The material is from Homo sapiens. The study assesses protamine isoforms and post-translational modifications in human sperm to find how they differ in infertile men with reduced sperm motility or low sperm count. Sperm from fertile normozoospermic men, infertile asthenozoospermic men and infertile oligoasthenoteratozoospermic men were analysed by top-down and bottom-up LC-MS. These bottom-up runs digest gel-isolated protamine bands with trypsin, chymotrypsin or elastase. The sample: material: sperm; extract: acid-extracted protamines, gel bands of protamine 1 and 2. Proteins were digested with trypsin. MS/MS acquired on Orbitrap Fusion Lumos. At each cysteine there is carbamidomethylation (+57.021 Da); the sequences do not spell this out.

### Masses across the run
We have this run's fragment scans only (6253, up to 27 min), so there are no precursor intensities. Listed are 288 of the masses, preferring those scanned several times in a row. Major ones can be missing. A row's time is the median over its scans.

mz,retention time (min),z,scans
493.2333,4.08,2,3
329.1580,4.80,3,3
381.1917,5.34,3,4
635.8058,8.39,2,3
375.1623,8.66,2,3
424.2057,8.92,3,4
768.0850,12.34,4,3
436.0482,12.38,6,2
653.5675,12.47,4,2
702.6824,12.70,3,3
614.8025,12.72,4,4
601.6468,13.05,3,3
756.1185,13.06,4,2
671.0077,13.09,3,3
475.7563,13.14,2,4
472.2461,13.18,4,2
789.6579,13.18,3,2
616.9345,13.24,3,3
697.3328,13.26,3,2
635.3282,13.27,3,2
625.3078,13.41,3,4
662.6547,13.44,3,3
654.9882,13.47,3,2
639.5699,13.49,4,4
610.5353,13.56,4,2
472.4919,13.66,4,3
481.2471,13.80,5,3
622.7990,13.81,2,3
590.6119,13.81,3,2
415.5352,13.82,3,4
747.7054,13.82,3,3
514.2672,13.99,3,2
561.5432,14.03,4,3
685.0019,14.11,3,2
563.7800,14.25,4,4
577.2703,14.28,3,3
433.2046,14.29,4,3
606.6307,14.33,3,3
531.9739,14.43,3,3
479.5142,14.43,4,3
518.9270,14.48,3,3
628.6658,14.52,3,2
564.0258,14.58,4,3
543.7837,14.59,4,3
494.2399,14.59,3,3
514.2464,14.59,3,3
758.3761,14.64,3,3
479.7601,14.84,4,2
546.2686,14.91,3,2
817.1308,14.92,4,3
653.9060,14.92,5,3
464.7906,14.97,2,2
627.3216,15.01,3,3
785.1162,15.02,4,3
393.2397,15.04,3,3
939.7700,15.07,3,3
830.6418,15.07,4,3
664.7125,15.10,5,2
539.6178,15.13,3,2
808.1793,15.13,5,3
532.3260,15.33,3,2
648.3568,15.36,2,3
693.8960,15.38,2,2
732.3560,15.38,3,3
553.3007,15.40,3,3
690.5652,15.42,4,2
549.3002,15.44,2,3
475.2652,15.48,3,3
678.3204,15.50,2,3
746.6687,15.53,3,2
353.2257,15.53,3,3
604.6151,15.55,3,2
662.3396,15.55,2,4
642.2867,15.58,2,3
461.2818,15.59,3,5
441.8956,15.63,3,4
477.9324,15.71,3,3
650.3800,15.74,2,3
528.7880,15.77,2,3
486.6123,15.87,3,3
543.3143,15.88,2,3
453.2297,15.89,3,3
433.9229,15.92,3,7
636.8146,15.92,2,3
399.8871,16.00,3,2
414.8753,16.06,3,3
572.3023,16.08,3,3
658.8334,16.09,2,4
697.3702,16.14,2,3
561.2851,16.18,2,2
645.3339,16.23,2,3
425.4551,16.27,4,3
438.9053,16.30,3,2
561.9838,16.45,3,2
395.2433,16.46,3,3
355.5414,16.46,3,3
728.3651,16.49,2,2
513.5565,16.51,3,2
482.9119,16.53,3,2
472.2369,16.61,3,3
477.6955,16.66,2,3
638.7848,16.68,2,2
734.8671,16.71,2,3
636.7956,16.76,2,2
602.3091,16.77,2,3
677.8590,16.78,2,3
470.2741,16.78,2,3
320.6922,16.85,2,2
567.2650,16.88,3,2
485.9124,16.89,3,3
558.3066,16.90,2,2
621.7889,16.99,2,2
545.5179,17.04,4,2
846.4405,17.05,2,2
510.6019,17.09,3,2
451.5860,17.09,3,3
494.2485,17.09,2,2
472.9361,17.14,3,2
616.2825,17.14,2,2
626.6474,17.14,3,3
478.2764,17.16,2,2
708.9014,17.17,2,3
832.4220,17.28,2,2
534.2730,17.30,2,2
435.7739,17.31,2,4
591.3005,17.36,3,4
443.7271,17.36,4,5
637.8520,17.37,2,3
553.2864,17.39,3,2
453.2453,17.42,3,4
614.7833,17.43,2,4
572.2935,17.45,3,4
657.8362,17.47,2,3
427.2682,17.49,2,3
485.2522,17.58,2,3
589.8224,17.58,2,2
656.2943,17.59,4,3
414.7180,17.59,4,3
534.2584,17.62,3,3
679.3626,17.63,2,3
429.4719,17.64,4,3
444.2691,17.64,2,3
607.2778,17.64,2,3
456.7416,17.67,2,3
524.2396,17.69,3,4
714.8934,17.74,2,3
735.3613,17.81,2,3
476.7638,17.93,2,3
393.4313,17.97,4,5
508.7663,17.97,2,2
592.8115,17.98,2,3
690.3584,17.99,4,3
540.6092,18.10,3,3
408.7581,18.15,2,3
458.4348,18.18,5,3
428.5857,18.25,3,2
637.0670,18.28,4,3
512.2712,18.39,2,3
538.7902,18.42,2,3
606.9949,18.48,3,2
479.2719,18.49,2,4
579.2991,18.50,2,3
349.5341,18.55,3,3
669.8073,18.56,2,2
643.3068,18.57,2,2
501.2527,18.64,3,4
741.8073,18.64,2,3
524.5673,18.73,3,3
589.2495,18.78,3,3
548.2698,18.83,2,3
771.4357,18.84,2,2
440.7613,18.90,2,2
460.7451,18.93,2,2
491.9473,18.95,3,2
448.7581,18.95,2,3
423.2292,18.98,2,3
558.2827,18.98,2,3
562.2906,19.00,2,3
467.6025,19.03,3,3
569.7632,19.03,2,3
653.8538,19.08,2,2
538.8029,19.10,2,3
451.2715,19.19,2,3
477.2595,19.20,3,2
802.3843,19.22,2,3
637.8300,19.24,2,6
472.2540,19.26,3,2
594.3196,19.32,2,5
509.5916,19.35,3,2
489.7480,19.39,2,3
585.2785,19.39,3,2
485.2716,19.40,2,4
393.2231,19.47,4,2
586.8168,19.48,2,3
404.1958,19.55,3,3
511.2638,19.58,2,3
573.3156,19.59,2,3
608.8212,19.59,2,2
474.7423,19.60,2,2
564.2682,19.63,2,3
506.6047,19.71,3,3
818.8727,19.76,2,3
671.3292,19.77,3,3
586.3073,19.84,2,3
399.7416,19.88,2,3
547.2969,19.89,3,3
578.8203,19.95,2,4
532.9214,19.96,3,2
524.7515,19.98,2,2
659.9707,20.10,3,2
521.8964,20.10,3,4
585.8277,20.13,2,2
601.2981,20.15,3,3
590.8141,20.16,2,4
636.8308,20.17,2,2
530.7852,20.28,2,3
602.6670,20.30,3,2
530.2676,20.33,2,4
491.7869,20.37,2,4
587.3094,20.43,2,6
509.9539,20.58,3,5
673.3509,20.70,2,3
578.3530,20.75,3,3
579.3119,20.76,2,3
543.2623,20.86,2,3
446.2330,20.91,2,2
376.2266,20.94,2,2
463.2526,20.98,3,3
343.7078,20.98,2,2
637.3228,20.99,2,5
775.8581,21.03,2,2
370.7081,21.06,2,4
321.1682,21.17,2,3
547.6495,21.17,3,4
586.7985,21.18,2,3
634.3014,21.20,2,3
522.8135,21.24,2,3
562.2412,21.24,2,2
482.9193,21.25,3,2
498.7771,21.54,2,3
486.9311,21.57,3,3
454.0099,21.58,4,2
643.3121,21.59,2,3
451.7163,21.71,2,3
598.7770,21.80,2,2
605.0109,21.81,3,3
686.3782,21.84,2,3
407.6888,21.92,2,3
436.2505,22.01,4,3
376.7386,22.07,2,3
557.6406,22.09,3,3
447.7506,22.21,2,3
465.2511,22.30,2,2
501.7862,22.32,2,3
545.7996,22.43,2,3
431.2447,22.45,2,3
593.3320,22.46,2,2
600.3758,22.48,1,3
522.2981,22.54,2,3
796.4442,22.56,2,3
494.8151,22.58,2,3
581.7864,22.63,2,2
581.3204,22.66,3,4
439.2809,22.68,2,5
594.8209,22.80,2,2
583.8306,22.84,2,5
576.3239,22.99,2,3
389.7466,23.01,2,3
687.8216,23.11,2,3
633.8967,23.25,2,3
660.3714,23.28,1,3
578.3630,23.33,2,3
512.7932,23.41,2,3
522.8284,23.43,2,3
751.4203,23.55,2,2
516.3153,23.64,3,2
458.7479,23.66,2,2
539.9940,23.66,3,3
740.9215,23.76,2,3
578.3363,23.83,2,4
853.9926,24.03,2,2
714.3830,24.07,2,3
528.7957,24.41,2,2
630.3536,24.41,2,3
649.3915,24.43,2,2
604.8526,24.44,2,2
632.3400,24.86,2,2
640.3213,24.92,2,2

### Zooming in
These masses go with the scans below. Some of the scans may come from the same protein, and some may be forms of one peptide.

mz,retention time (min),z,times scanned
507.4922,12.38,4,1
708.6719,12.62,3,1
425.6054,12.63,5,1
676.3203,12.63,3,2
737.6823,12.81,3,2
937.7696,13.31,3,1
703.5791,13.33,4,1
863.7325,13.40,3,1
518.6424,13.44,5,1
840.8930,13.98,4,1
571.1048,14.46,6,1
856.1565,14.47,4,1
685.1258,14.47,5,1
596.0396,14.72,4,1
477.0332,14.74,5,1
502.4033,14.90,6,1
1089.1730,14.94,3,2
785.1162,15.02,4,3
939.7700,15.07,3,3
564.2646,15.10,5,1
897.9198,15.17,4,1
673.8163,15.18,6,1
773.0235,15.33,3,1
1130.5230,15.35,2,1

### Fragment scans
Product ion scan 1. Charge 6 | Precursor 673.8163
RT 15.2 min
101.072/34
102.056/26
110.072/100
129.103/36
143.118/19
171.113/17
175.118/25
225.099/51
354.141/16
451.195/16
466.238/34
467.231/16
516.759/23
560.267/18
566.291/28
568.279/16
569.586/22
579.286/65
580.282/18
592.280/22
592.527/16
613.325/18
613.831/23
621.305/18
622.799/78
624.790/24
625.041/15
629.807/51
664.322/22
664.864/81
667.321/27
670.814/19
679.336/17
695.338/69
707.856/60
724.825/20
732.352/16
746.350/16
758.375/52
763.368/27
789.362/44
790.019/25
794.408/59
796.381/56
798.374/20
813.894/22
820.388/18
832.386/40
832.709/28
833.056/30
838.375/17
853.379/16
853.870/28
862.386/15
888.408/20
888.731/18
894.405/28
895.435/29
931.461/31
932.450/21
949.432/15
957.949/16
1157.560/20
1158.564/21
Possible sequences:
#1 SHEVYRQQLHGQEQGHHGQEEQGLSPEHVEVYER at M+1: probable
#2 SHEVYRQQLHGQEQGHHGQEEQ(+0.98)GLSPEHVEVYER: outside chance
Fragment annotation, assuming the first:
ion	m/z
imm(H)	110.072
y10²⁺	622.799
y5	695.338
y9²⁺	579.286
y12²⁺	707.856
y6	794.408
b2	225.099
b20³⁺	789.362
b21³⁺	832.386
y7²⁺	466.238
imm(Q)	101.072
y7	931.461
y4	566.291
y13-NH3²⁺	763.368
imm(E)	102.056
y1	175.118
y9 M+1	1158.564
y9	1157.560
int GL-CO	143.118
parent-NH3⁶⁺	670.814
int GL	171.113
y11²⁺	679.336
y3	467.231
b19³⁺	746.350
int SPEH	451.195
b12²⁺	732.352
b16²⁺	957.949
b3	354.141
b16-NH3²⁺	949.432

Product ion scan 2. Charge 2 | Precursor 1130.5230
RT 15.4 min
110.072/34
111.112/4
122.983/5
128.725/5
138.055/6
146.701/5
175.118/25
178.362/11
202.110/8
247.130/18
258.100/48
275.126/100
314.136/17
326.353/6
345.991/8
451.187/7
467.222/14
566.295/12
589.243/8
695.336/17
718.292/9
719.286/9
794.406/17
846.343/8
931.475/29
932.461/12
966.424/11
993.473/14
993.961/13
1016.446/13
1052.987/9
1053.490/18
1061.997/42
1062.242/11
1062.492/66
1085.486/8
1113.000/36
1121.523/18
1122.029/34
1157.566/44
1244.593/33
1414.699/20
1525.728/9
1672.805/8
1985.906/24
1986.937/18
Possible sequences:
#1 HHGQEEQGLSPEHVEVYER: secure
Fragment annotation:
ion	m/z
b2	275.126
y18²⁺ M+1	1062.492
y9	1157.566
y18²⁺	1061.997
imm(H)	110.072
parent-NH3²⁺	1122.029
y10	1244.593
y7	931.475
y1	175.118
y17	1985.906
y12	1414.699
a2	247.130
parent-H2O²⁺	1121.523
y18-NH3²⁺	1053.490
y5	695.336
b3-H2O	314.136
y6	794.406
y3	467.222
y17²⁺	993.473
b9	1016.446
y4	566.295
y13-NH3	1525.728
b6	718.292
y18-H2O²⁺	1052.987
b7	846.343
b10-H2O	1085.486
b5	589.243

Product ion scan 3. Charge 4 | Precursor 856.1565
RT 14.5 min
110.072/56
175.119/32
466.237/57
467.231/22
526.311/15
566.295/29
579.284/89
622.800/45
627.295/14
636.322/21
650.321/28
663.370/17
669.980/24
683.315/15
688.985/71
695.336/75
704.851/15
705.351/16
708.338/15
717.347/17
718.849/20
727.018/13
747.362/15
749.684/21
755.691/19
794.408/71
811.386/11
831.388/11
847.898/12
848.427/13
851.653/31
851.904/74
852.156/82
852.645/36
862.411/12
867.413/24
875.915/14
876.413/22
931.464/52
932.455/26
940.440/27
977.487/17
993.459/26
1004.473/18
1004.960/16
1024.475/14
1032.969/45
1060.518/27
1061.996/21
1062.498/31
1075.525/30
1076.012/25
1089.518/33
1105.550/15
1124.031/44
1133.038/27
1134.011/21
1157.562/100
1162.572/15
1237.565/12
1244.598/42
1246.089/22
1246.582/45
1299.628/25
Relative to scan 2, the neutral mass is about 1161.57 Da heavier. Recurring here: that scan's y4, y5, y6, y7, y9, y10, y17²⁺ and y18²⁺.
Possible sequences:
#1 RQQLHGQEQGHHGQEEQGLSPEHVEVYER: secure
Fragment annotation:
ion	m/z
y9	1157.562
y9²⁺	579.284
parent-NH3⁴⁺ M+1	852.156
y5	695.336
parent-NH3⁴⁺	851.904
b18³⁺	688.985
y6	794.408
y7²⁺	466.237
imm(H)	110.072
y7	931.464
y10²⁺	622.800
b22²⁺ M+1	1246.582
b18²⁺	1032.969
b20-H2O²⁺	1124.031
y10	1244.598
b19²⁺	1089.518
y1	175.119
y18²⁺ M+1	1062.498
parent-H2O⁴⁺	851.653
y4	566.295
b11²⁺	650.321
b20²⁺	1133.038
b16²⁺	940.440
y8	1060.518
y17²⁺	993.459
b11	1299.628
b17³⁺	669.980
b22²⁺	1246.089
y3	467.231
b15²⁺ M+1	876.413
y18²⁺	1061.996
b12²⁺	718.849
b20³⁺	755.691
b17²⁺	1004.473
b5	663.370
b8	977.487
b4	526.311
b10	1162.572
b13²⁺	747.362
y18³⁺	708.338
b9	1105.550
b18-NH3²⁺	1024.475
b15²⁺	875.915
b16³⁺	627.295
b22-NH3²⁺	1237.565
b14²⁺	811.386

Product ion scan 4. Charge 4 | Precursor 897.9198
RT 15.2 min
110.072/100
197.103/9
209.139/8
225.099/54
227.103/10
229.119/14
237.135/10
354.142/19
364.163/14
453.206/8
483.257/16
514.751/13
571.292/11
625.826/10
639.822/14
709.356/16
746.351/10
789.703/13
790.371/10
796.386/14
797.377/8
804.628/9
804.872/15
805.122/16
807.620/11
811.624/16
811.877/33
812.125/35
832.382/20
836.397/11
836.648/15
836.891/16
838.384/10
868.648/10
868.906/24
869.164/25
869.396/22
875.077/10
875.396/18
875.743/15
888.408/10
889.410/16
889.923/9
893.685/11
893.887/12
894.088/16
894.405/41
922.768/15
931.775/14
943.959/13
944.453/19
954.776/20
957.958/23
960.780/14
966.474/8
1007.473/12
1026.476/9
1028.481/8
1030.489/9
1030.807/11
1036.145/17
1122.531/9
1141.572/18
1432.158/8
Possible sequences:
#1 SHEVYRQQLHGQEQGHHGQEEQGLSPEHVEV: secure
Fragment annotation:
ion	m/z
imm(H)	110.072
b2	225.099
b16²⁺	957.958
b21³⁺	832.382
b3	354.142
b9	1141.572
b27³⁺	1036.145
y4	483.257
y6	709.356
b23³⁺	894.088
b15²⁺	889.410
b25³⁺	960.780
b24³⁺	931.775
y2-H2O	229.119
y7	796.386
int PEH	364.163
b10²⁺	639.822
b8²⁺	514.751
b9²⁺	571.292
int PE	227.103
b19³⁺	746.351
b22³⁺	875.077
int HV	237.135
b17²⁺	1026.476
a2	197.103
b8	1028.481
b4	453.206
int HV-CO	209.139
b25-NH3²⁺	1432.158

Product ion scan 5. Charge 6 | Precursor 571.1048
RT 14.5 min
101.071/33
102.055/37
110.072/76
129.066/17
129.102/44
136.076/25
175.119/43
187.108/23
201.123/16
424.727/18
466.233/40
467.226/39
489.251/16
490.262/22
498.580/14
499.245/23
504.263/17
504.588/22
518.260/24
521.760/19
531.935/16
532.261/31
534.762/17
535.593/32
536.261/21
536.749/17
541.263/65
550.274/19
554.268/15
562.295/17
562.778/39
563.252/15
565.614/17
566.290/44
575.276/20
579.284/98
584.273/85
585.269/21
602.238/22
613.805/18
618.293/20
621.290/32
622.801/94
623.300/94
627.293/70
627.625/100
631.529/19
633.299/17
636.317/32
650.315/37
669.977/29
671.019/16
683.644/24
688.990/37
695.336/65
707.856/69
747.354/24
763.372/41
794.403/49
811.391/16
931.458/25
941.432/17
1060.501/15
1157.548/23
Same neutral mass as scan 3, in a different charge state and at about the same time. Recurring here: scan 3's y5, y6, y7, y7²⁺, y8, y9, y9²⁺ and y10²⁺.
Possible sequences:
#1 RQQLHGQEQGHHGQEEQGLSPEHVEVYER: secure
Fragment annotation:
ion	m/z
b16³⁺ M+1	627.625
y9²⁺	579.284
y10²⁺ M+1	623.300
y10²⁺	622.801
b15³⁺	584.273
imm(H)	110.072
b16³⁺	627.293
y12²⁺	707.856
b14³⁺	541.263
y5	695.336
y6	794.403
y4	566.290
y1	175.119
y13-NH3²⁺	763.372
y7²⁺	466.233
y3	467.226
b11²⁺	650.315
b18³⁺	688.990
imm(E)	102.055
imm(Q)	101.071
b17³⁺	669.977
imm(Y)	136.076
y7	931.458
b13²⁺	747.354
y9	1157.548
y8-H2O²⁺	521.760
b7²⁺	424.727
y10-H2O²⁺	613.805
int LS	201.123
b14²⁺	811.391
b8²⁺	489.251
y8	1060.501
b13³⁺	498.580

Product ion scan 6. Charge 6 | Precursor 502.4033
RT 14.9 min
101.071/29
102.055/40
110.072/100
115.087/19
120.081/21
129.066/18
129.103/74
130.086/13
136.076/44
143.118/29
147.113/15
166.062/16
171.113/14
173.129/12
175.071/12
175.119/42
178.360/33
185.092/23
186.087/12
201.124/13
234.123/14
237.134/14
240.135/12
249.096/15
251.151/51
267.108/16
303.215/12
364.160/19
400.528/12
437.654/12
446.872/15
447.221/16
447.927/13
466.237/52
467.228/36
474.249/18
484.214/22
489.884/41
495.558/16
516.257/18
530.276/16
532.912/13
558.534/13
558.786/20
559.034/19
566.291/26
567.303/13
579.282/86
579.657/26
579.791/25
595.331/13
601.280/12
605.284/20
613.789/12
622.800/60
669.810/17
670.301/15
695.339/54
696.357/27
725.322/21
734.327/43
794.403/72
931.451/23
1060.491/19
Relative to scan 5, the neutral mass is about 412.21 Da lighter. Recurring here: that scan's y4, y5, y6, y7, y7²⁺, y8, y9²⁺ and y10²⁺. Moved by the same mass, divided by the ion's charge: that scan's b14²⁺ to 605.284 (b11²⁺ here), b15³⁺ to 446.872 (b12³⁺ here), b16³⁺ to 489.884 (b13³⁺ here).
Possible sequences:
#1 LHGQEQGHHGQEEQGLSPEHVEVYER: secure
Fragment annotation:
ion	m/z
imm(H)	110.072
y9²⁺	579.282
y6	794.403
y10²⁺	622.800
y5	695.339
y7²⁺	466.237
b2	251.151
imm(Y)	136.076
b13²⁺	734.327
y1	175.119
b13³⁺	489.884
imm(E)	102.055
y3	467.228
int GL-CO	143.118
imm(Q)	101.071
y4	566.291
y7	931.451
int SP	185.092
b13-H2O²⁺	725.322
b11²⁺	605.284
int PEH	364.160
y8	1060.491
b12²⁺	669.810
int EH	267.108
int EH-H2O	249.096
b12³⁺	446.872
int HV	237.134
int GL	171.113
int LS	201.124
y10-H2O²⁺	613.789
int GQ	186.087
int LS-CO	173.129

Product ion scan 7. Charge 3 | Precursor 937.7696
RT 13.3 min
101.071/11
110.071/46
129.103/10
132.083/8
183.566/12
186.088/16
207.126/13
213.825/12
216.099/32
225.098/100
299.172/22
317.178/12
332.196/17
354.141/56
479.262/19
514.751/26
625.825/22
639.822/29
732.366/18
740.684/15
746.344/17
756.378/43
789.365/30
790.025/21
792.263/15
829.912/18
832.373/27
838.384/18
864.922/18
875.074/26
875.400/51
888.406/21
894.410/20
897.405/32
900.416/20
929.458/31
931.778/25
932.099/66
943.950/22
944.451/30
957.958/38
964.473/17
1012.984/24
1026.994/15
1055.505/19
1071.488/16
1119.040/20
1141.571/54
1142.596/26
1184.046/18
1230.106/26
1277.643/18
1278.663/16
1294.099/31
Relative to scan 4, this peptide measures about 777.36 Da lighter. The peaks in common include that scan's b2, b3, b8²⁺, b9, b10²⁺ and b16²⁺.
Possible sequences:
#1 SHEVYRQQLHGQEQGHHGQEEQGL: probable
Fragment annotation:
ion	m/z
b2	225.098
parent-NH3³⁺	932.099
b3	354.141
b9	1141.571
imm(H)	110.071
b16²⁺	957.958
y8	897.405
y22²⁺	1294.099
b10²⁺	639.822
b8²⁺	514.751
parent-H2O³⁺	931.778
y3-H2O	299.172
b7	900.416
b19²⁺	1119.040
b12²⁺	732.366
int GQ	186.088
y3	317.178
imm(Q)	101.071

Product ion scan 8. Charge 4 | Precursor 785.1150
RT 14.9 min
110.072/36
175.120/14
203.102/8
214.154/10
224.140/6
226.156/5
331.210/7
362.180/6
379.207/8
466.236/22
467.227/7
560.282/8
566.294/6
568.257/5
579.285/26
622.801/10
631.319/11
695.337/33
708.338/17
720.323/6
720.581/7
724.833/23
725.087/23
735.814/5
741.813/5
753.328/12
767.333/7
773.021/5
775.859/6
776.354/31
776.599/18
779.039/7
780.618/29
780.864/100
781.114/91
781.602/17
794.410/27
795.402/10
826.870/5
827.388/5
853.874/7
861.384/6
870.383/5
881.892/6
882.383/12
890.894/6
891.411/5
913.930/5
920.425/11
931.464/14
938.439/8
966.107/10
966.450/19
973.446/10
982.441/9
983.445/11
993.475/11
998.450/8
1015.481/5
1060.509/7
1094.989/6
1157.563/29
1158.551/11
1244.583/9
Compared with scan 6, the neutral mass is about 128.05 Da heavier. Recurring here: that scan's y4, y5, y6, y7, y7²⁺, y8, y9²⁺ and y10²⁺. Moved by the same mass: that scan's b2 to 379.207 (b3 here).
Possible sequences:
#1 QLHGQEQGHHGQEEQGLSPEHVEVYER: secure
Fragment annotation:
ion	m/z
parent-NH3⁴⁺	780.864
parent-NH3⁴⁺ M+1	781.114
imm(H)	110.072
y5	695.337
y9	1157.563
parent-H2O⁴⁺	780.618
y6	794.410
y9²⁺	579.285
b13-H2O²⁺	724.833
y7²⁺	466.236
y18³⁺	708.338
y7	931.464
y1	175.120
b16-NH3²⁺	882.383
y24³⁺	920.425
y17²⁺	993.475
a2	214.154
y10²⁺	622.801
y25³⁺	966.107
b18-NH3²⁺	982.441
y10	1244.583
b9-NH3	998.450
b17-H2O²⁺	938.439
b3	379.207
y8	1060.509
b15-NH3²⁺	853.874
y3	467.227
b8-NH3	861.384
b16-H2O²⁺	881.892
y4	566.294
b2-H2O	224.140
b16²⁺	890.894
b20-H2O²⁺	1094.989
b3-NH3	362.180
b9	1015.481
y20³⁺	773.021
b10-NH3²⁺	568.257

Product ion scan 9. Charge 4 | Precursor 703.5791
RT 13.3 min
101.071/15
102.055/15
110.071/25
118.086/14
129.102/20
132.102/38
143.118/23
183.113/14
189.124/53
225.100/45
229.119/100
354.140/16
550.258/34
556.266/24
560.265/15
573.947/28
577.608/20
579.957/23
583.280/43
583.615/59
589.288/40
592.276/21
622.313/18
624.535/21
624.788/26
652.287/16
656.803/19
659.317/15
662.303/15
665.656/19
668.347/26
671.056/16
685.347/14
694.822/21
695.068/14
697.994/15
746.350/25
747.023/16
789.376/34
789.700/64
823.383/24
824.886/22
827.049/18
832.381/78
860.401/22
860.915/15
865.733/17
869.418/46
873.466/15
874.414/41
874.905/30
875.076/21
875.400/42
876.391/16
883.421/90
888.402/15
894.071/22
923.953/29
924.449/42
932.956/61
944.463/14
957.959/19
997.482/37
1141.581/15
The same neutral mass as scan 7, at another charge and at about the same time. Recurring here: that scan's b2, b3, b9 and b16²⁺.
Possible sequences:
#1 SHEVYRQQLHGQEQGHHGQEEQGL: probable
Fragment annotation:
ion	m/z
b7-NH3	883.421
b21³⁺	832.381
y2	189.124
b2	225.100
y1	132.102
b20³⁺	789.376
b19³⁺	746.350
imm(H)	110.071
b23³⁺	894.071
b22³⁺	875.076
b16²⁺	957.959
b3	354.140
imm(Q)	101.071
imm(E)	102.055
b14²⁺	860.915
b9	1141.581
b11-H2O²⁺	659.317

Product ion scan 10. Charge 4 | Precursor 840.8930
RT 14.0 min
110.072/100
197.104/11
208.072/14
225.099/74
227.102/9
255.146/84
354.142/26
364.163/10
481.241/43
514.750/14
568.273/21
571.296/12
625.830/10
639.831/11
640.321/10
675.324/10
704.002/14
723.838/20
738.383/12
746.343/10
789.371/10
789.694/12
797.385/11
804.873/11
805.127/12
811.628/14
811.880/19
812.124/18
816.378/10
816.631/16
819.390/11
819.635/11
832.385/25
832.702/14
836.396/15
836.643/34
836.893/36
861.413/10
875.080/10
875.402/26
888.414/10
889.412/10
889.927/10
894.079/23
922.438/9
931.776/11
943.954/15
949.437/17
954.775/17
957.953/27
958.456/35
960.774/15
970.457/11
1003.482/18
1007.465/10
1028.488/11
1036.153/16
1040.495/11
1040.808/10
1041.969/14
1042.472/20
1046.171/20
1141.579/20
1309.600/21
Relative to scan 4, this peptide measures about 228.11 Da lighter. Recurring here: that scan's b16²⁺, b19³⁺, b21³⁺, b22³⁺, b23³⁺, b24³⁺, b25³⁺ and b27³⁺. Shifted by that mass: scan 4's y4 to 255.146 (y2 here), y6 to 481.241 (y4 here), y7 to 568.273 (y5 here).
Possible sequences:
#1 SHEVYRQQLHGQEQGHHGQEEQGLSPEHV: secure
Fragment annotation:
ion	m/z
imm(H)	110.072
y2	255.146
b2	225.099
y4	481.241
parent-NH3⁴⁺ M+1	836.893
b16²⁺ M+1	958.456
parent-NH3⁴⁺	836.643
b16²⁺	957.953
b3	354.142
b21³⁺	832.385
b23³⁺	894.079
y5	568.273
y12	1309.600
b9	1141.579
y19²⁺ M+1	1042.472
y27³⁺	1046.171
y13²⁺	723.838
y15-H2O²⁺	811.880
y17²⁺	949.437
b27³⁺	1036.153
parent-H2O⁴⁺	836.396
b25³⁺	960.774
b8²⁺	514.750
y19²⁺	1041.969
y7	738.383
b9²⁺	571.296
a2	197.104
b10²⁺	639.831
b8	1028.488
b24³⁺	931.776
b20³⁺	789.371
b15²⁺	889.412
int PEH	364.163
b19³⁺	746.343
b22³⁺	875.080
int PE	227.102

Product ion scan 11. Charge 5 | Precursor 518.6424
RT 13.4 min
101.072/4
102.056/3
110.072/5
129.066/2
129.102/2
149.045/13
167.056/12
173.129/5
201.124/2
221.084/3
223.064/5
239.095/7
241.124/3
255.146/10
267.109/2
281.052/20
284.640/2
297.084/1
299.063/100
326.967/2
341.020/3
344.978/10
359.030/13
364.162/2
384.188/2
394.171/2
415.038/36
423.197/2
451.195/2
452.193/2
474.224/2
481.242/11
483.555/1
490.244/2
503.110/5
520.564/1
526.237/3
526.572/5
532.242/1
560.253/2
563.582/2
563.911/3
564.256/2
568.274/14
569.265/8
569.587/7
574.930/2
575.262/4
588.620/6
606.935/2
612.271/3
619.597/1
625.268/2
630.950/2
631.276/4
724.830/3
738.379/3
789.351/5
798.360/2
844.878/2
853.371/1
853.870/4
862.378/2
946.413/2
Relative to scan 10, the neutral mass is about 771.37 Da lighter. The peaks in common include scan 10's y2, y4, y5 and y7. Moved by the same mass, divided by the ion's charge: that scan's b20³⁺ to 532.242 (b14³⁺ here), b21³⁺ to 575.262 (b15³⁺ here).
Possible sequences:
#1 QQLHGQEQGHHGQEEQGLSPEHV: probable
Fragment annotation:
ion	m/z
y5	568.274
y4	481.242
y2	255.146
imm(H)	110.072
b14-NH3²⁺	789.351
b15³⁺	575.262
a1	101.072
b15-NH3²⁺	853.870
b13-NH3²⁺	724.830
y7	738.379
y4²⁺	241.124
imm(E)	102.056
int SPEH	451.195
b15²⁺	862.378
y5²⁺	284.640
int PEH	364.162
y3	384.188
b17-NH3²⁺	946.413
b4-NH3	490.244
int HGQE	452.193
b14³⁺	532.242
b15-H2O²⁺	853.371

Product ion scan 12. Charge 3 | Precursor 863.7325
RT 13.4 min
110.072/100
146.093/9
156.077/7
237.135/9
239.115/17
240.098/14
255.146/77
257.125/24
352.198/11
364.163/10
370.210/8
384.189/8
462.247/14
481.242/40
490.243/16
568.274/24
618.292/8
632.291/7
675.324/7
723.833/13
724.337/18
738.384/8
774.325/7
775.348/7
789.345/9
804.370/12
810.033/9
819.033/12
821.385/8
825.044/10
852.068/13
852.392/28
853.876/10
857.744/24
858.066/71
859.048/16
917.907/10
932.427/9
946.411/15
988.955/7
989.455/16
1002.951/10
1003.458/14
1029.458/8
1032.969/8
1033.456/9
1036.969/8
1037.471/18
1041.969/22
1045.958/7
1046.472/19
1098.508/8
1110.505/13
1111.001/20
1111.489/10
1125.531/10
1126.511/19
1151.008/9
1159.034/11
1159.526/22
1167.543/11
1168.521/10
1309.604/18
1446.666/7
Same neutral mass as scan 11, at another charge and at about the same time. Recurring here: that scan's y2, y3, y4, y5 and y7.
Possible sequences:
#1 QQLHGQEQGHHGQEEQGLSPEHV: secure
Fragment annotation:
ion	m/z
imm(H)	110.072
y2	255.146
parent-NH3³⁺	858.066
y4	481.242
y5	568.274
b2	257.125
y19²⁺	1041.969
b21-NH3²⁺	1159.526
y20²⁺ M+1	1111.001
b19-NH3²⁺	1046.472
b10-NH3	1126.511
b13-H2O²⁺	724.337
y12	1309.604
b2-H2O	239.115
b9-NH3	989.455
b4-NH3	490.243
b17-NH3²⁺	946.411
b18-NH3²⁺ M+1	1003.458
b2-NH3	240.098
y13²⁺	723.833
y20²⁺	1110.505
b7-NH3	804.370
b21-H2O²⁺	1159.034
b3-H2O	352.198
int PEH	364.163
b15-NH3²⁺	853.876
b18-NH3²⁺	1002.951
b16-NH3²⁺	917.907
b10-H2O	1125.531
b14-NH3²⁺	789.345
y2-H2O	237.135
b8-NH3	932.427
y19-NH3²⁺	1033.456
y7	738.384
y19-H2O²⁺	1032.969
b3	370.210
y3	384.189
b7	821.385
b6-NH3	675.324
y13	1446.666
b11-NH3²⁺	632.291

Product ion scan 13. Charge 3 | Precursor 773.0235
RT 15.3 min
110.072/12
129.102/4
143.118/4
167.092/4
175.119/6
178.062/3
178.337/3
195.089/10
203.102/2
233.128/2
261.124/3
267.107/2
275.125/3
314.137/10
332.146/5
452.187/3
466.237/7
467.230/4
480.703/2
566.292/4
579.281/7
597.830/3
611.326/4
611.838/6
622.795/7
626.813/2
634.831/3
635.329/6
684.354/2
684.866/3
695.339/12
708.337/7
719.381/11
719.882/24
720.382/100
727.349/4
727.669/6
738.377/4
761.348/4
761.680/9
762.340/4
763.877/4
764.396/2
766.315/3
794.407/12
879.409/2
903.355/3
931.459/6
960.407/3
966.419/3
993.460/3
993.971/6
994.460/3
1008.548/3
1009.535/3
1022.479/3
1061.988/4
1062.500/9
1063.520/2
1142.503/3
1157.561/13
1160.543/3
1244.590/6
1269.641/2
Against scan 2, the neutral mass is about 57.02 Da heavier. Recurring here: scan 2's y4, y5, y6, y7, y9, y10, y17²⁺ and y18²⁺. Moved by the same mass: scan 2's b2 to 332.146 (b3 here), b7 to 903.355 (b8 here).
Possible sequences:
#1 GHHGQEEQGLSPEHVEVYER: secure
Fragment annotation:
ion	m/z
y9	1157.561
y5	695.339
y6	794.407
imm(H)	110.072
b3-H2O	314.137
b2	195.089
y10²⁺	622.795
y9²⁺	579.281
y7²⁺	466.237
y7	931.459
y10	1244.590
y1	175.119
b3	332.146
y3	467.230
y4	566.292
y18²⁺	1061.988
b14²⁺	762.340
a2	167.092
y17²⁺	993.460
b9	960.407
b8²⁺	452.187
b11-H2O	1142.503
b8	903.355
b9²⁺	480.703

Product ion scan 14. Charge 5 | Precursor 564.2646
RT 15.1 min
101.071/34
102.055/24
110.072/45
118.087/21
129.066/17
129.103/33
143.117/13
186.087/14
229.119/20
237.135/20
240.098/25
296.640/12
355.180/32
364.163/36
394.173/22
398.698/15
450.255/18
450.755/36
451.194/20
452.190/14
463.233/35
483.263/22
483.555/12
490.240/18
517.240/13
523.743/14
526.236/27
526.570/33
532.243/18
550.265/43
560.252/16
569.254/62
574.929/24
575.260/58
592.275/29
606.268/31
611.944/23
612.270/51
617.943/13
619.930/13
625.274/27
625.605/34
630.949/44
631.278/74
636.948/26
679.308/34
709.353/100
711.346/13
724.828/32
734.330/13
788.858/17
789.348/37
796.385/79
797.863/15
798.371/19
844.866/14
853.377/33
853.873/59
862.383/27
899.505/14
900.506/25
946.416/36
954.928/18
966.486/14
Relative to scan 12, this peptide measures about 228.11 Da heavier. Moved by the same mass: scan 12's y2 to 483.263 (y4 here), y4 to 709.353 (y6 here), y5 to 796.385 (y7 here), y7 to 966.486 (y9 here).
Possible sequences:
#1 QQLHGQEQGHHGQEEQGLSPEHVEV: probable
Fragment annotation:
ion	m/z
y6	709.353
y7	796.385
b15-NH3²⁺	853.873
b15³⁺	575.260
imm(H)	110.072
b14-NH3²⁺	789.348
b17-NH3²⁺	946.416
int PEH	364.163
int PEHV	463.233
a1	101.071
b15-H2O²⁺	853.377
y6²⁺	355.180
b13-NH3²⁺	724.828
int PEHVE	592.275
b15²⁺	862.383
b17³⁺	636.948
b2-NH3	240.098
imm(E)	102.055
y4	483.263
y1	118.087
int HV	237.135
int SPEH	451.194
y2-H2O	229.119
b14²⁺ M+1	798.371
b17²⁺	954.928
b4-NH3	490.240
b14³⁺	532.243
b14-H2O²⁺	788.858
y7²⁺	398.698
b14²⁺	797.863
y9	966.486
int HGQE	452.190
int GQ	186.087
b16³⁺	617.943

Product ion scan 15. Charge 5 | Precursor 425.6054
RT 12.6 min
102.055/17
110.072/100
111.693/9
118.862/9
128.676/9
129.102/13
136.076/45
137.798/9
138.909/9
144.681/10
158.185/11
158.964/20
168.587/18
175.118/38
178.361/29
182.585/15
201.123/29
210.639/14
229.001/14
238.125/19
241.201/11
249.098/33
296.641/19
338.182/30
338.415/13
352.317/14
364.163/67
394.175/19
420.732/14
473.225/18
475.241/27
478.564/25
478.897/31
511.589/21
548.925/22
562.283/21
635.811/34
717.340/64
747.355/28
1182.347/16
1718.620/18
Possible sequences:
#1 PEHVEVYERTHGQSHYR: secure
Fragment annotation:
ion	m/z
imm(H)	110.072
b3	364.163
y11²⁺	717.340
imm(Y)	136.076
y1	175.118
y10²⁺	635.811
b12³⁺	478.897
y2	338.182
y6	747.355
y3	475.241
y11³⁺	478.564
y4	562.283
y12³⁺	511.589
y3²⁺	238.125
b5²⁺	296.641
imm(E)	102.055
b3²⁺	182.585

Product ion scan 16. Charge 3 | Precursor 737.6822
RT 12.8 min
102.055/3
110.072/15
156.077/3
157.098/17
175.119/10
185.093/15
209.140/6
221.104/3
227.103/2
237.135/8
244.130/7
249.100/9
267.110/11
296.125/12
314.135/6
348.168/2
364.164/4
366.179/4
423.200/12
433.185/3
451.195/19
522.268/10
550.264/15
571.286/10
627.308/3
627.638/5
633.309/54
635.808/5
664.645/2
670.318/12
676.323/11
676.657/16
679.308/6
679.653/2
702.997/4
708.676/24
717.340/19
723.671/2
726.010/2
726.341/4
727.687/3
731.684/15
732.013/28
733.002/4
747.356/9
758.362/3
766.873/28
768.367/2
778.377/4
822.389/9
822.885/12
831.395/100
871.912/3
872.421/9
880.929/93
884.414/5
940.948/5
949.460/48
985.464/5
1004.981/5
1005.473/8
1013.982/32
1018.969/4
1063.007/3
Relative to scan 15, this peptide measures about 87.03 Da heavier. Shared peaks include scan 15's y1, y6, y10²⁺ and y11²⁺. Moved by the same mass: that scan's b3 to 451.195 (b4 here).
Possible sequences:
#1 SPEHVEVYERTHGQSHYR: secure
Fragment annotation:
ion	m/z
y13²⁺	831.395
y14²⁺	880.929
y15³⁺	633.309
y15²⁺	949.460
y16²⁺	1013.982
parent-NH3³⁺	732.013
y12²⁺	766.873
y17³⁺	708.676
b4	451.195
y11²⁺	717.340
a2	157.098
y16³⁺ M+1	676.657
b5	550.264
imm(H)	110.072
parent-H2O³⁺	731.684
b2	185.093
a4	423.200
b3-H2O	296.125
y13-NH3²⁺	822.885
y16³⁺	676.323
int EH	267.110
y9²⁺	571.286
y1	175.119
a5	522.268
y6	747.356
y14-NH3²⁺	872.421
y13-H2O²⁺	822.389
int EH-H2O	249.100
y16-NH3²⁺	1005.473
int HV	237.135
int HV-CO	209.140
b3	314.135
b6	679.308
y8	985.464
y16-H2O²⁺	1004.981
y15-NH3²⁺	940.948
y7	884.414
y10²⁺	635.808
int PEH	364.164
int EHV	366.179
b17²⁺	1018.969
b7	778.377
b4-H2O	433.185
imm(E)	102.055
y12-NH3²⁺	758.362
int EHV-H2O	348.168
int PE	227.103

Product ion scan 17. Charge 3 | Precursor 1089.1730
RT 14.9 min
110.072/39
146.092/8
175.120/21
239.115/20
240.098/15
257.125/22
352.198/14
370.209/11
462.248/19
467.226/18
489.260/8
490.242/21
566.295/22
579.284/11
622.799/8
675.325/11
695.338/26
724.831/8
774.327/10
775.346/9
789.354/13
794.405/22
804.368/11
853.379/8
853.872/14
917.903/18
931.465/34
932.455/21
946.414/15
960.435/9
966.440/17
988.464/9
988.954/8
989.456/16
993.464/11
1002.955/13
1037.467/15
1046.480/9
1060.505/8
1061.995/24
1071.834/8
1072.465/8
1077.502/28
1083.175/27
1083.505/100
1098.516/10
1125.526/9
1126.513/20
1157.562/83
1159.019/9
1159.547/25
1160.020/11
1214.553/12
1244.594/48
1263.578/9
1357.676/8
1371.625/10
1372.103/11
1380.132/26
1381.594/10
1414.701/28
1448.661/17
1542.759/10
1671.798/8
Relative to scan 8, this peptide measures about 128.07 Da heavier. Recurring here: that scan's y6, y7, y8, y9, y9²⁺, y10, y10²⁺ and y17²⁺.
Possible sequences:
#1 QQLHGQEQGHHGQEEQGLSPEHVEVYER: secure
Fragment annotation:
ion	m/z
parent-NH3³⁺	1083.505
y9	1157.562
y10	1244.594
imm(H)	110.072
y7	931.465
y12	1414.701
parent-H2O³⁺	1083.175
y5	695.338
y24²⁺	1380.132
y18²⁺	1061.995
b2	257.125
y4	566.295
y6	794.405
y1	175.120
b4-NH3	490.242
b2-H2O	239.115
b10-NH3	1126.513
y3	467.226
b16-NH3²⁺	917.903
y25²⁺	1448.661
b17-NH3²⁺	946.414
b2-NH3	240.098
b3-H2O	352.198
b15-NH3²⁺	853.872
b14-NH3²⁺	789.354
b18-NH3²⁺	1002.955
y21-NH3²⁺	1214.553
b3	370.209
y9²⁺	579.284
y17²⁺	993.464
b6-NH3	675.325
b7-NH3	804.368
y24-NH3²⁺	1371.625
y13	1542.759
b10-H2O	1125.526
b9-H2O	988.464
y11	1357.676
y10²⁺	622.799
b4-H2O	489.260
y8	1060.505
b15-H2O²⁺	853.379
b13-NH3²⁺	724.831
y14	1671.798

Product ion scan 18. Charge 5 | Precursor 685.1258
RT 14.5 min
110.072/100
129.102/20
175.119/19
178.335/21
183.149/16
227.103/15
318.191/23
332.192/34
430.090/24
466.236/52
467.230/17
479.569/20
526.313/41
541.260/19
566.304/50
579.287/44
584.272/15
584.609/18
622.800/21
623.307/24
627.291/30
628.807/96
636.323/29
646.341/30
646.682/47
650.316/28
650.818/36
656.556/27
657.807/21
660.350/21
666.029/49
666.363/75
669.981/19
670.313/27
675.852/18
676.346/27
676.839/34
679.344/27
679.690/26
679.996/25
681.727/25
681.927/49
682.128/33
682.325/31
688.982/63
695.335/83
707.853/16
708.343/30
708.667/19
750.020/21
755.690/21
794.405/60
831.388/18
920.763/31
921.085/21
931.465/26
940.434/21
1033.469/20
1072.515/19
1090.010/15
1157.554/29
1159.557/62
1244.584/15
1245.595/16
Same neutral mass as scan 3, at another charge and at about the same time. The peaks in common include scan 3's y6, y7, y7²⁺, y9, y9²⁺, y10, y10²⁺ and y18³⁺.
Possible sequences:
#1 RQQLHGQEQGHHGQEEQGLSPEHVEVYER: secure
Fragment annotation:
ion	m/z
imm(H)	110.072
y5	695.335
b18³⁺	688.982
y6	794.405
y7²⁺	466.236
y4	566.304
parent-NH3⁵⁺ M+1	681.927
y9²⁺	579.287
b4	526.313
b11²⁺ M+1	650.818
b5²⁺	332.192
parent-NH3⁵⁺ M+2	682.128
parent-NH3⁵⁺ M+3	682.325
y18³⁺	708.343
b5-NH3	646.341
b16³⁺	627.291
y9	1157.554
b11²⁺	650.316
b17³⁺ M+1	670.313
y11²⁺	679.344
y7	931.465
parent-NH3⁵⁺	681.727
y10²⁺ M+1	623.307
y10²⁺	622.800
b16²⁺	940.434
b20³⁺	755.690
b12³⁺	479.569
b14³⁺	541.260
y1	175.119
b17³⁺	669.981
b15³⁺ M+1	584.609
y3	467.230
y12²⁺	707.853
y10 M+1	1245.595
int PE	227.103
b15³⁺	584.272
y10	1244.584

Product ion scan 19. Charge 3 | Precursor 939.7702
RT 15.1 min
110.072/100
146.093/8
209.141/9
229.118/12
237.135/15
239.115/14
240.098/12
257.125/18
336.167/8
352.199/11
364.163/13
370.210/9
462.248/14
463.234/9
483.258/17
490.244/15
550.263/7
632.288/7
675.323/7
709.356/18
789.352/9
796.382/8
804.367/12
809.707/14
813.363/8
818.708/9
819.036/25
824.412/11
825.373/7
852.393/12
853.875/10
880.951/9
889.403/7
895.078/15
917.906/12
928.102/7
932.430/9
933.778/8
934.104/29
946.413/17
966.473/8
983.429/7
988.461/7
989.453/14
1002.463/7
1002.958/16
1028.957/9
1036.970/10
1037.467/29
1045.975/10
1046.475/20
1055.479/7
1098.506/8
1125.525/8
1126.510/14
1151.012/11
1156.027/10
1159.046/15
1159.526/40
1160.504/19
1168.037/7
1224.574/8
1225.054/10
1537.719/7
The same neutral mass as scan 14, at another charge and at about the same time. The peaks in common include scan 14's y4, y6 and y7.
Possible sequences:
#1 QQLHGQEQGHHGQEEQGLSPEHVEV: probable
Fragment annotation:
ion	m/z
imm(H)	110.072
b21-NH3²⁺	1159.526
parent-NH3³⁺	934.104
b19-NH3²⁺	1046.475
b2	257.125
y6	709.356
y4	483.258
b17-NH3²⁺	946.413
b18-NH3²⁺	1002.958
int HV	237.135
b4-NH3	490.244
b9-NH3	989.453
b10-NH3	1126.510
b2-H2O	239.115
int PEH	364.163
b7-NH3	804.367
b16-NH3²⁺	917.906
y2-H2O	229.118
b2-NH3	240.098
b3-H2O	352.199
b19-H2O²⁺	1045.975
b15-NH3²⁺	853.875
y21²⁺	1156.027
int PEHV	463.234
int HV-CO	209.141
b3	370.210
b8-NH3	932.430
b14-NH3²⁺	789.352
b10-H2O	1125.525
parent-H2O³⁺	933.778
y7	796.382
b21²⁺	1168.037
b6-NH3	675.323
b18-H2O²⁺	1002.463
b9-H2O	988.461
y14	1537.719
b11-NH3²⁺	632.288

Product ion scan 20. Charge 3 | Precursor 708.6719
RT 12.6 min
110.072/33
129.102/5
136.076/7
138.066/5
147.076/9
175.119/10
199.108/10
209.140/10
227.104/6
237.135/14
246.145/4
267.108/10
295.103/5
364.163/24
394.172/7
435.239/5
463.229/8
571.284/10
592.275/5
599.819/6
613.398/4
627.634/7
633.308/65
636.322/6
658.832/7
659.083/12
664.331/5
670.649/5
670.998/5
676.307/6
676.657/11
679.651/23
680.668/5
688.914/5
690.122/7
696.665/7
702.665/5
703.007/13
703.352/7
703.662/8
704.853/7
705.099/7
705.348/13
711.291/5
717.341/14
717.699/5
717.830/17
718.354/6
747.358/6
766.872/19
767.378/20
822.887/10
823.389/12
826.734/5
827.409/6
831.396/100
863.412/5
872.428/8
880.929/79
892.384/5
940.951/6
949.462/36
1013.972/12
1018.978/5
The same neutral mass as scan 15, at another charge and at about the same time. Shared peaks include scan 15's b3, y1, y6 and y11²⁺.
Possible sequences:
#1 PEHVEVYERTHGQSHYR: secure
Fragment annotation:
ion	m/z
y13²⁺	831.396
y14²⁺	880.929
y15³⁺	633.308
y15²⁺	949.462
imm(H)	110.072
b3	364.163
y12²⁺ M+1	767.378
y12²⁺	766.872
y11²⁺	717.341
int HV	237.135
parent-NH3³⁺	703.007
y13-NH3²⁺ M+1	823.389
y16²⁺	1013.972
int EH	267.108
y13-NH3²⁺	822.887
y1	175.119
y9²⁺	571.284
a2	199.108
int HV-CO	209.140
y14-NH3²⁺	872.428
b4	463.229
imm(Y)	136.076
b2	227.104
y6	747.358
y15-NH3²⁺	940.951
a4	435.239
parent-H2O³⁺	702.665
b5	592.275

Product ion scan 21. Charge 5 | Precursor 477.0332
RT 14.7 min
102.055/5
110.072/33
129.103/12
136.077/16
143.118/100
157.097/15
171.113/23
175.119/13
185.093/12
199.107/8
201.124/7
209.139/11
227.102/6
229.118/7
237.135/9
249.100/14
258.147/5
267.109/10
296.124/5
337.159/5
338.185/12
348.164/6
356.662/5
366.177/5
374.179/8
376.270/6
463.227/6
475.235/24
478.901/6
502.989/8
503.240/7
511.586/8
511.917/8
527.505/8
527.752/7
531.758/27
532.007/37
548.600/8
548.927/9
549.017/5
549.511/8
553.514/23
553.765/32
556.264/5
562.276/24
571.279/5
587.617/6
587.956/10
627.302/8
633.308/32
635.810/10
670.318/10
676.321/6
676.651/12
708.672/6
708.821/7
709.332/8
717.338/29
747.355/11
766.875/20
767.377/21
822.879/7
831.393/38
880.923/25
Compared with scan 16, the neutral mass is about 170.10 Da heavier. Recurring here: scan 16's y10²⁺, y11²⁺, y12²⁺, y13²⁺, y14²⁺, y15³⁺, y16³⁺ and y17³⁺.
Possible sequences:
#1 GLSPEHVEVYERTHGQSHYR: secure
Fragment annotation:
ion	m/z
a2	143.118
y13²⁺	831.393
imm(H)	110.072
y15³⁺	633.308
y11²⁺	717.338
y14²⁺	880.923
y3	475.235
y4	562.276
b2	171.113
y12²⁺ M+1	767.377
y12²⁺	766.875
imm(Y)	136.077
int SP-CO	157.097
int EH-H2O	249.100
y1	175.119
int SP	185.093
y2	338.185
y16³⁺ M+1	676.651
int HV-CO	209.139
y6	747.355
int EH	267.109
y14³⁺ M+1	587.956
y10²⁺	635.810
int HV	237.135
y12³⁺ M+1	511.917
y10-NH3²⁺	627.302
y12³⁺	511.586
int PE-CO	199.107
y6²⁺	374.179
int LS	201.124
int VE	229.118
y11-NH3²⁺	708.821
y13-NH3²⁺	822.879
int PE	227.102
y17³⁺	708.672
y16³⁺	676.321
y14³⁺	587.617
int EHV-H2O	348.164
int PEHV	463.227
b3	258.147
int EHV	366.177
b10²⁺	556.264
y9²⁺	571.279
imm(E)	102.055
y5-NH3²⁺	337.159

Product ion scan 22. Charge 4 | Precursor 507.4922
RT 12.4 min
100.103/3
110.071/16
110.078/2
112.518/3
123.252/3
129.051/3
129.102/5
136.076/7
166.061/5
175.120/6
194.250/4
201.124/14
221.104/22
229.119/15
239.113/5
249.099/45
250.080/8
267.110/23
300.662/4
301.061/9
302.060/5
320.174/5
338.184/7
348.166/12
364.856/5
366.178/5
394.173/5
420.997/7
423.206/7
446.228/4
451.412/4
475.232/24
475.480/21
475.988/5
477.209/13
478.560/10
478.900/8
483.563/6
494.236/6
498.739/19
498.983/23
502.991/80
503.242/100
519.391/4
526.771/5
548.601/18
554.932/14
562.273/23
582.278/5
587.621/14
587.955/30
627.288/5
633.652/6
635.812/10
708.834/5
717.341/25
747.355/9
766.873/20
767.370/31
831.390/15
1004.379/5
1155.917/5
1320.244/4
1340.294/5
Relative to scan 15, the neutral mass is about 97.05 Da lighter. Recurring here: that scan's y1, y2, y4, y6, y10²⁺, y11²⁺ and y11³⁺. Moved by the same mass: scan 15's b3 to 267.110 (b2 here).
Possible sequences:
#1 EHVEVYERTHGQSHYR: secure
Fragment annotation:
ion	m/z
parent-NH3⁴⁺	503.242
parent-H2O⁴⁺	502.991
b2-H2O	249.099
y12²⁺ M+1	767.370
y14³⁺ M+1	587.955
y11²⁺	717.341
y15⁴⁺	475.232
b2	267.110
y4	562.273
y15⁴⁺ M+1	475.480
y12²⁺	766.873
imm(H)	110.071
y13²⁺	831.390
int VE	229.119
y14³⁺	587.621
int VE-CO	201.124
b4-H2O	477.209
b8³⁺	348.166
y10²⁺	635.812
y11³⁺	478.560
y6	747.355
imm(Y)	136.076
y2	338.184
y1	175.120
b3	366.178
y11-NH3²⁺	708.834
y2-H2O	320.174
a2	239.113
y10-NH3²⁺	627.288

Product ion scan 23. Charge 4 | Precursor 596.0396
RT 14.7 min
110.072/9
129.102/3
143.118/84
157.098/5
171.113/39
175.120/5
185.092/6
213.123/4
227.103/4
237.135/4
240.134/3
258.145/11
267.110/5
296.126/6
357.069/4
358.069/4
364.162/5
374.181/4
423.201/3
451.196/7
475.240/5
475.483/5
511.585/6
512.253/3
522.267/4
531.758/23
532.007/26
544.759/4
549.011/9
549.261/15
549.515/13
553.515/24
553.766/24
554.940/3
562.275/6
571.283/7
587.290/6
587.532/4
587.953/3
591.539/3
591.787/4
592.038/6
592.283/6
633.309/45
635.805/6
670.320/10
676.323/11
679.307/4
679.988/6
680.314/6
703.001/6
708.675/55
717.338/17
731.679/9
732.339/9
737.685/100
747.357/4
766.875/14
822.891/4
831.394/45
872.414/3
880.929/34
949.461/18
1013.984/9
The same neutral mass as scan 21, at another charge and at about the same time. The peaks in common include scan 21's y11²⁺, y12²⁺, y12³⁺, y13²⁺, y14²⁺, y15³⁺, y16³⁺ and y17³⁺.
Possible sequences:
#1 GLSPEHVEVYERTHGQSHYR: secure
Fragment annotation:
ion	m/z
y18³⁺	737.685
a2	143.118
y17³⁺	708.675
y13²⁺	831.394
y15³⁺	633.309
b2	171.113
y14²⁺	880.929
y17⁴⁺ M+1	532.007
y18⁴⁺	553.515
y18⁴⁺ M+1	553.766
y17⁴⁺	531.758
y15²⁺	949.461
y11²⁺	717.338
y12²⁺	766.875
y16³⁺	676.323
b3	258.145
imm(H)	110.072
y16²⁺	1013.984
y9²⁺	571.283
int SPEH	451.196
y4	562.275
y12³⁺	511.585
y10²⁺	635.805
int SP	185.092
parent-NH3⁴⁺ M+1	592.038
int SP-CO	157.098
y1	175.120
int EH	267.110
int PEH	364.162
y3	475.240
int PE	227.103
parent-NH3⁴⁺	591.787
y6	747.357
y6²⁺	374.181
int HV	237.135
parent-H2O⁴⁺	591.539
b3-H2O	240.134
y14-NH3²⁺	872.414

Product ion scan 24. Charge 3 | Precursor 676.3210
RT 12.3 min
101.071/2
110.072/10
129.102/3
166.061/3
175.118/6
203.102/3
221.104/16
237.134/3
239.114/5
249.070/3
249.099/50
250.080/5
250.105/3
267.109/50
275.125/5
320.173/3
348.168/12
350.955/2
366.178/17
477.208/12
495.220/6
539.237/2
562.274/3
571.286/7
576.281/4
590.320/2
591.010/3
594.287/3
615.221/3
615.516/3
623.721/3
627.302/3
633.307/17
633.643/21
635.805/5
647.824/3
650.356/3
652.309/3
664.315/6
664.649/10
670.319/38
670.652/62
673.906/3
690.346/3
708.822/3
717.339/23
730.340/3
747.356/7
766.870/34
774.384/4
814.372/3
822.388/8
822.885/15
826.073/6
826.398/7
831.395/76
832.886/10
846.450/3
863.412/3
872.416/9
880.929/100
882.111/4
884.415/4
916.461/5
The same neutral mass as scan 22, in a different charge state and at about the same time. Shared peaks include that scan's b3, y1, y4, y6, y10²⁺, y11²⁺, y12²⁺ and y13²⁺.
Possible sequences:
#1 EHVEVYERTHGQSHYR: secure
Fragment annotation:
ion	m/z
y14²⁺	880.929
y13²⁺	831.395
parent-NH3³⁺	670.652
b2	267.109
b2-H2O	249.099
parent-H2O³⁺	670.319
y12²⁺	766.870
y11²⁺	717.339
y15³⁺ M+1	633.643
y15³⁺	633.307
b3	366.178
y13-NH3²⁺	822.885
b4-H2O	477.208
b3-H2O	348.168
imm(H)	110.072
y14-NH3²⁺	872.416
y13-H2O²⁺	822.388
y6	747.356
y9²⁺	571.286
y1	175.118
b4	495.220
y10²⁺	635.805
a2	239.114
y7	884.415
b5-H2O	576.281
y4	562.274
y11-NH3²⁺	708.822
b5	594.287
y2-H2O	320.173
int HV	237.134
imm(Q)	101.071

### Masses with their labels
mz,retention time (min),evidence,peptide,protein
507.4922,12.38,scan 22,EHVEVYERTHGQSHYR,PRM2
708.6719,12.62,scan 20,PEHVEVYERTHGQSHYR,PRM2
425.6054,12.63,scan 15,PEHVEVYERTHGQSHYR,PRM2
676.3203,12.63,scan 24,EHVEVYERTHGQSHYR,PRM2
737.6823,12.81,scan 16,SPEHVEVYERTHGQSHYR,PRM2
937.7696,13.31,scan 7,SHEVYRQQLHGQEQGHHGQEEQGL,PRM2
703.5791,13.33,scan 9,SHEVYRQQLHGQEQGHHGQEEQGL,PRM2
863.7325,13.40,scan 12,QQLHGQEQGHHGQEEQGLSPEHV,PRM2
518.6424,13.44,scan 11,QQLHGQEQGHHGQEEQGLSPEHV,PRM2
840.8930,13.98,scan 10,SHEVYRQQLHGQEQGHHGQEEQGLSPEHV,PRM2
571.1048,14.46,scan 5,RQQLHGQEQGHHGQEEQGLSPEHVEVYER,PRM2
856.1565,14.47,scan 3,RQQLHGQEQGHHGQEEQGLSPEHVEVYER,PRM2
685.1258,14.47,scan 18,RQQLHGQEQGHHGQEEQGLSPEHVEVYER,PRM2
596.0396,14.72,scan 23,GLSPEHVEVYERTHGQSHYR,PRM2
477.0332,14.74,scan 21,GLSPEHVEVYERTHGQSHYR,PRM2
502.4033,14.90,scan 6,LHGQEQGHHGQEEQGLSPEHVEVYER,PRM2
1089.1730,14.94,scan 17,QQLHGQEQGHHGQEEQGLSPEHVEVYER,PRM2
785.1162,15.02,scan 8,QLHGQEQGHHGQEEQGLSPEHVEVYER,PRM2
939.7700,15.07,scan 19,QQLHGQEQGHHGQEEQGLSPEHVEV,PRM2
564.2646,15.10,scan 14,QQLHGQEQGHHGQEEQGLSPEHVEV,PRM2
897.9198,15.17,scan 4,SHEVYRQQLHGQEQGHHGQEEQGLSPEHVEV,PRM2
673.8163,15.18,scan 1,SHEVYRQQLHGQEQGHHGQEEQGLSPEHVEVYER at M+1,PRM2
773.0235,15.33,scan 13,GHHGQEEQGLSPEHVEVYER,PRM2
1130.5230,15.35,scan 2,HHGQEEQGLSPEHVEVYER,PRM2

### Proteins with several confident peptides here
- Scans 1, 2, 3, 4, 5, 6, 7, 8, 9, 10, 11, 12, 13, 14, 15, 16, 17, 18, 19, 20, 21, 22, 23 and 24: 16 peptides of Protamine-2 (PRM2, P04554). These scans cover residues 13-54 of its 102 residues.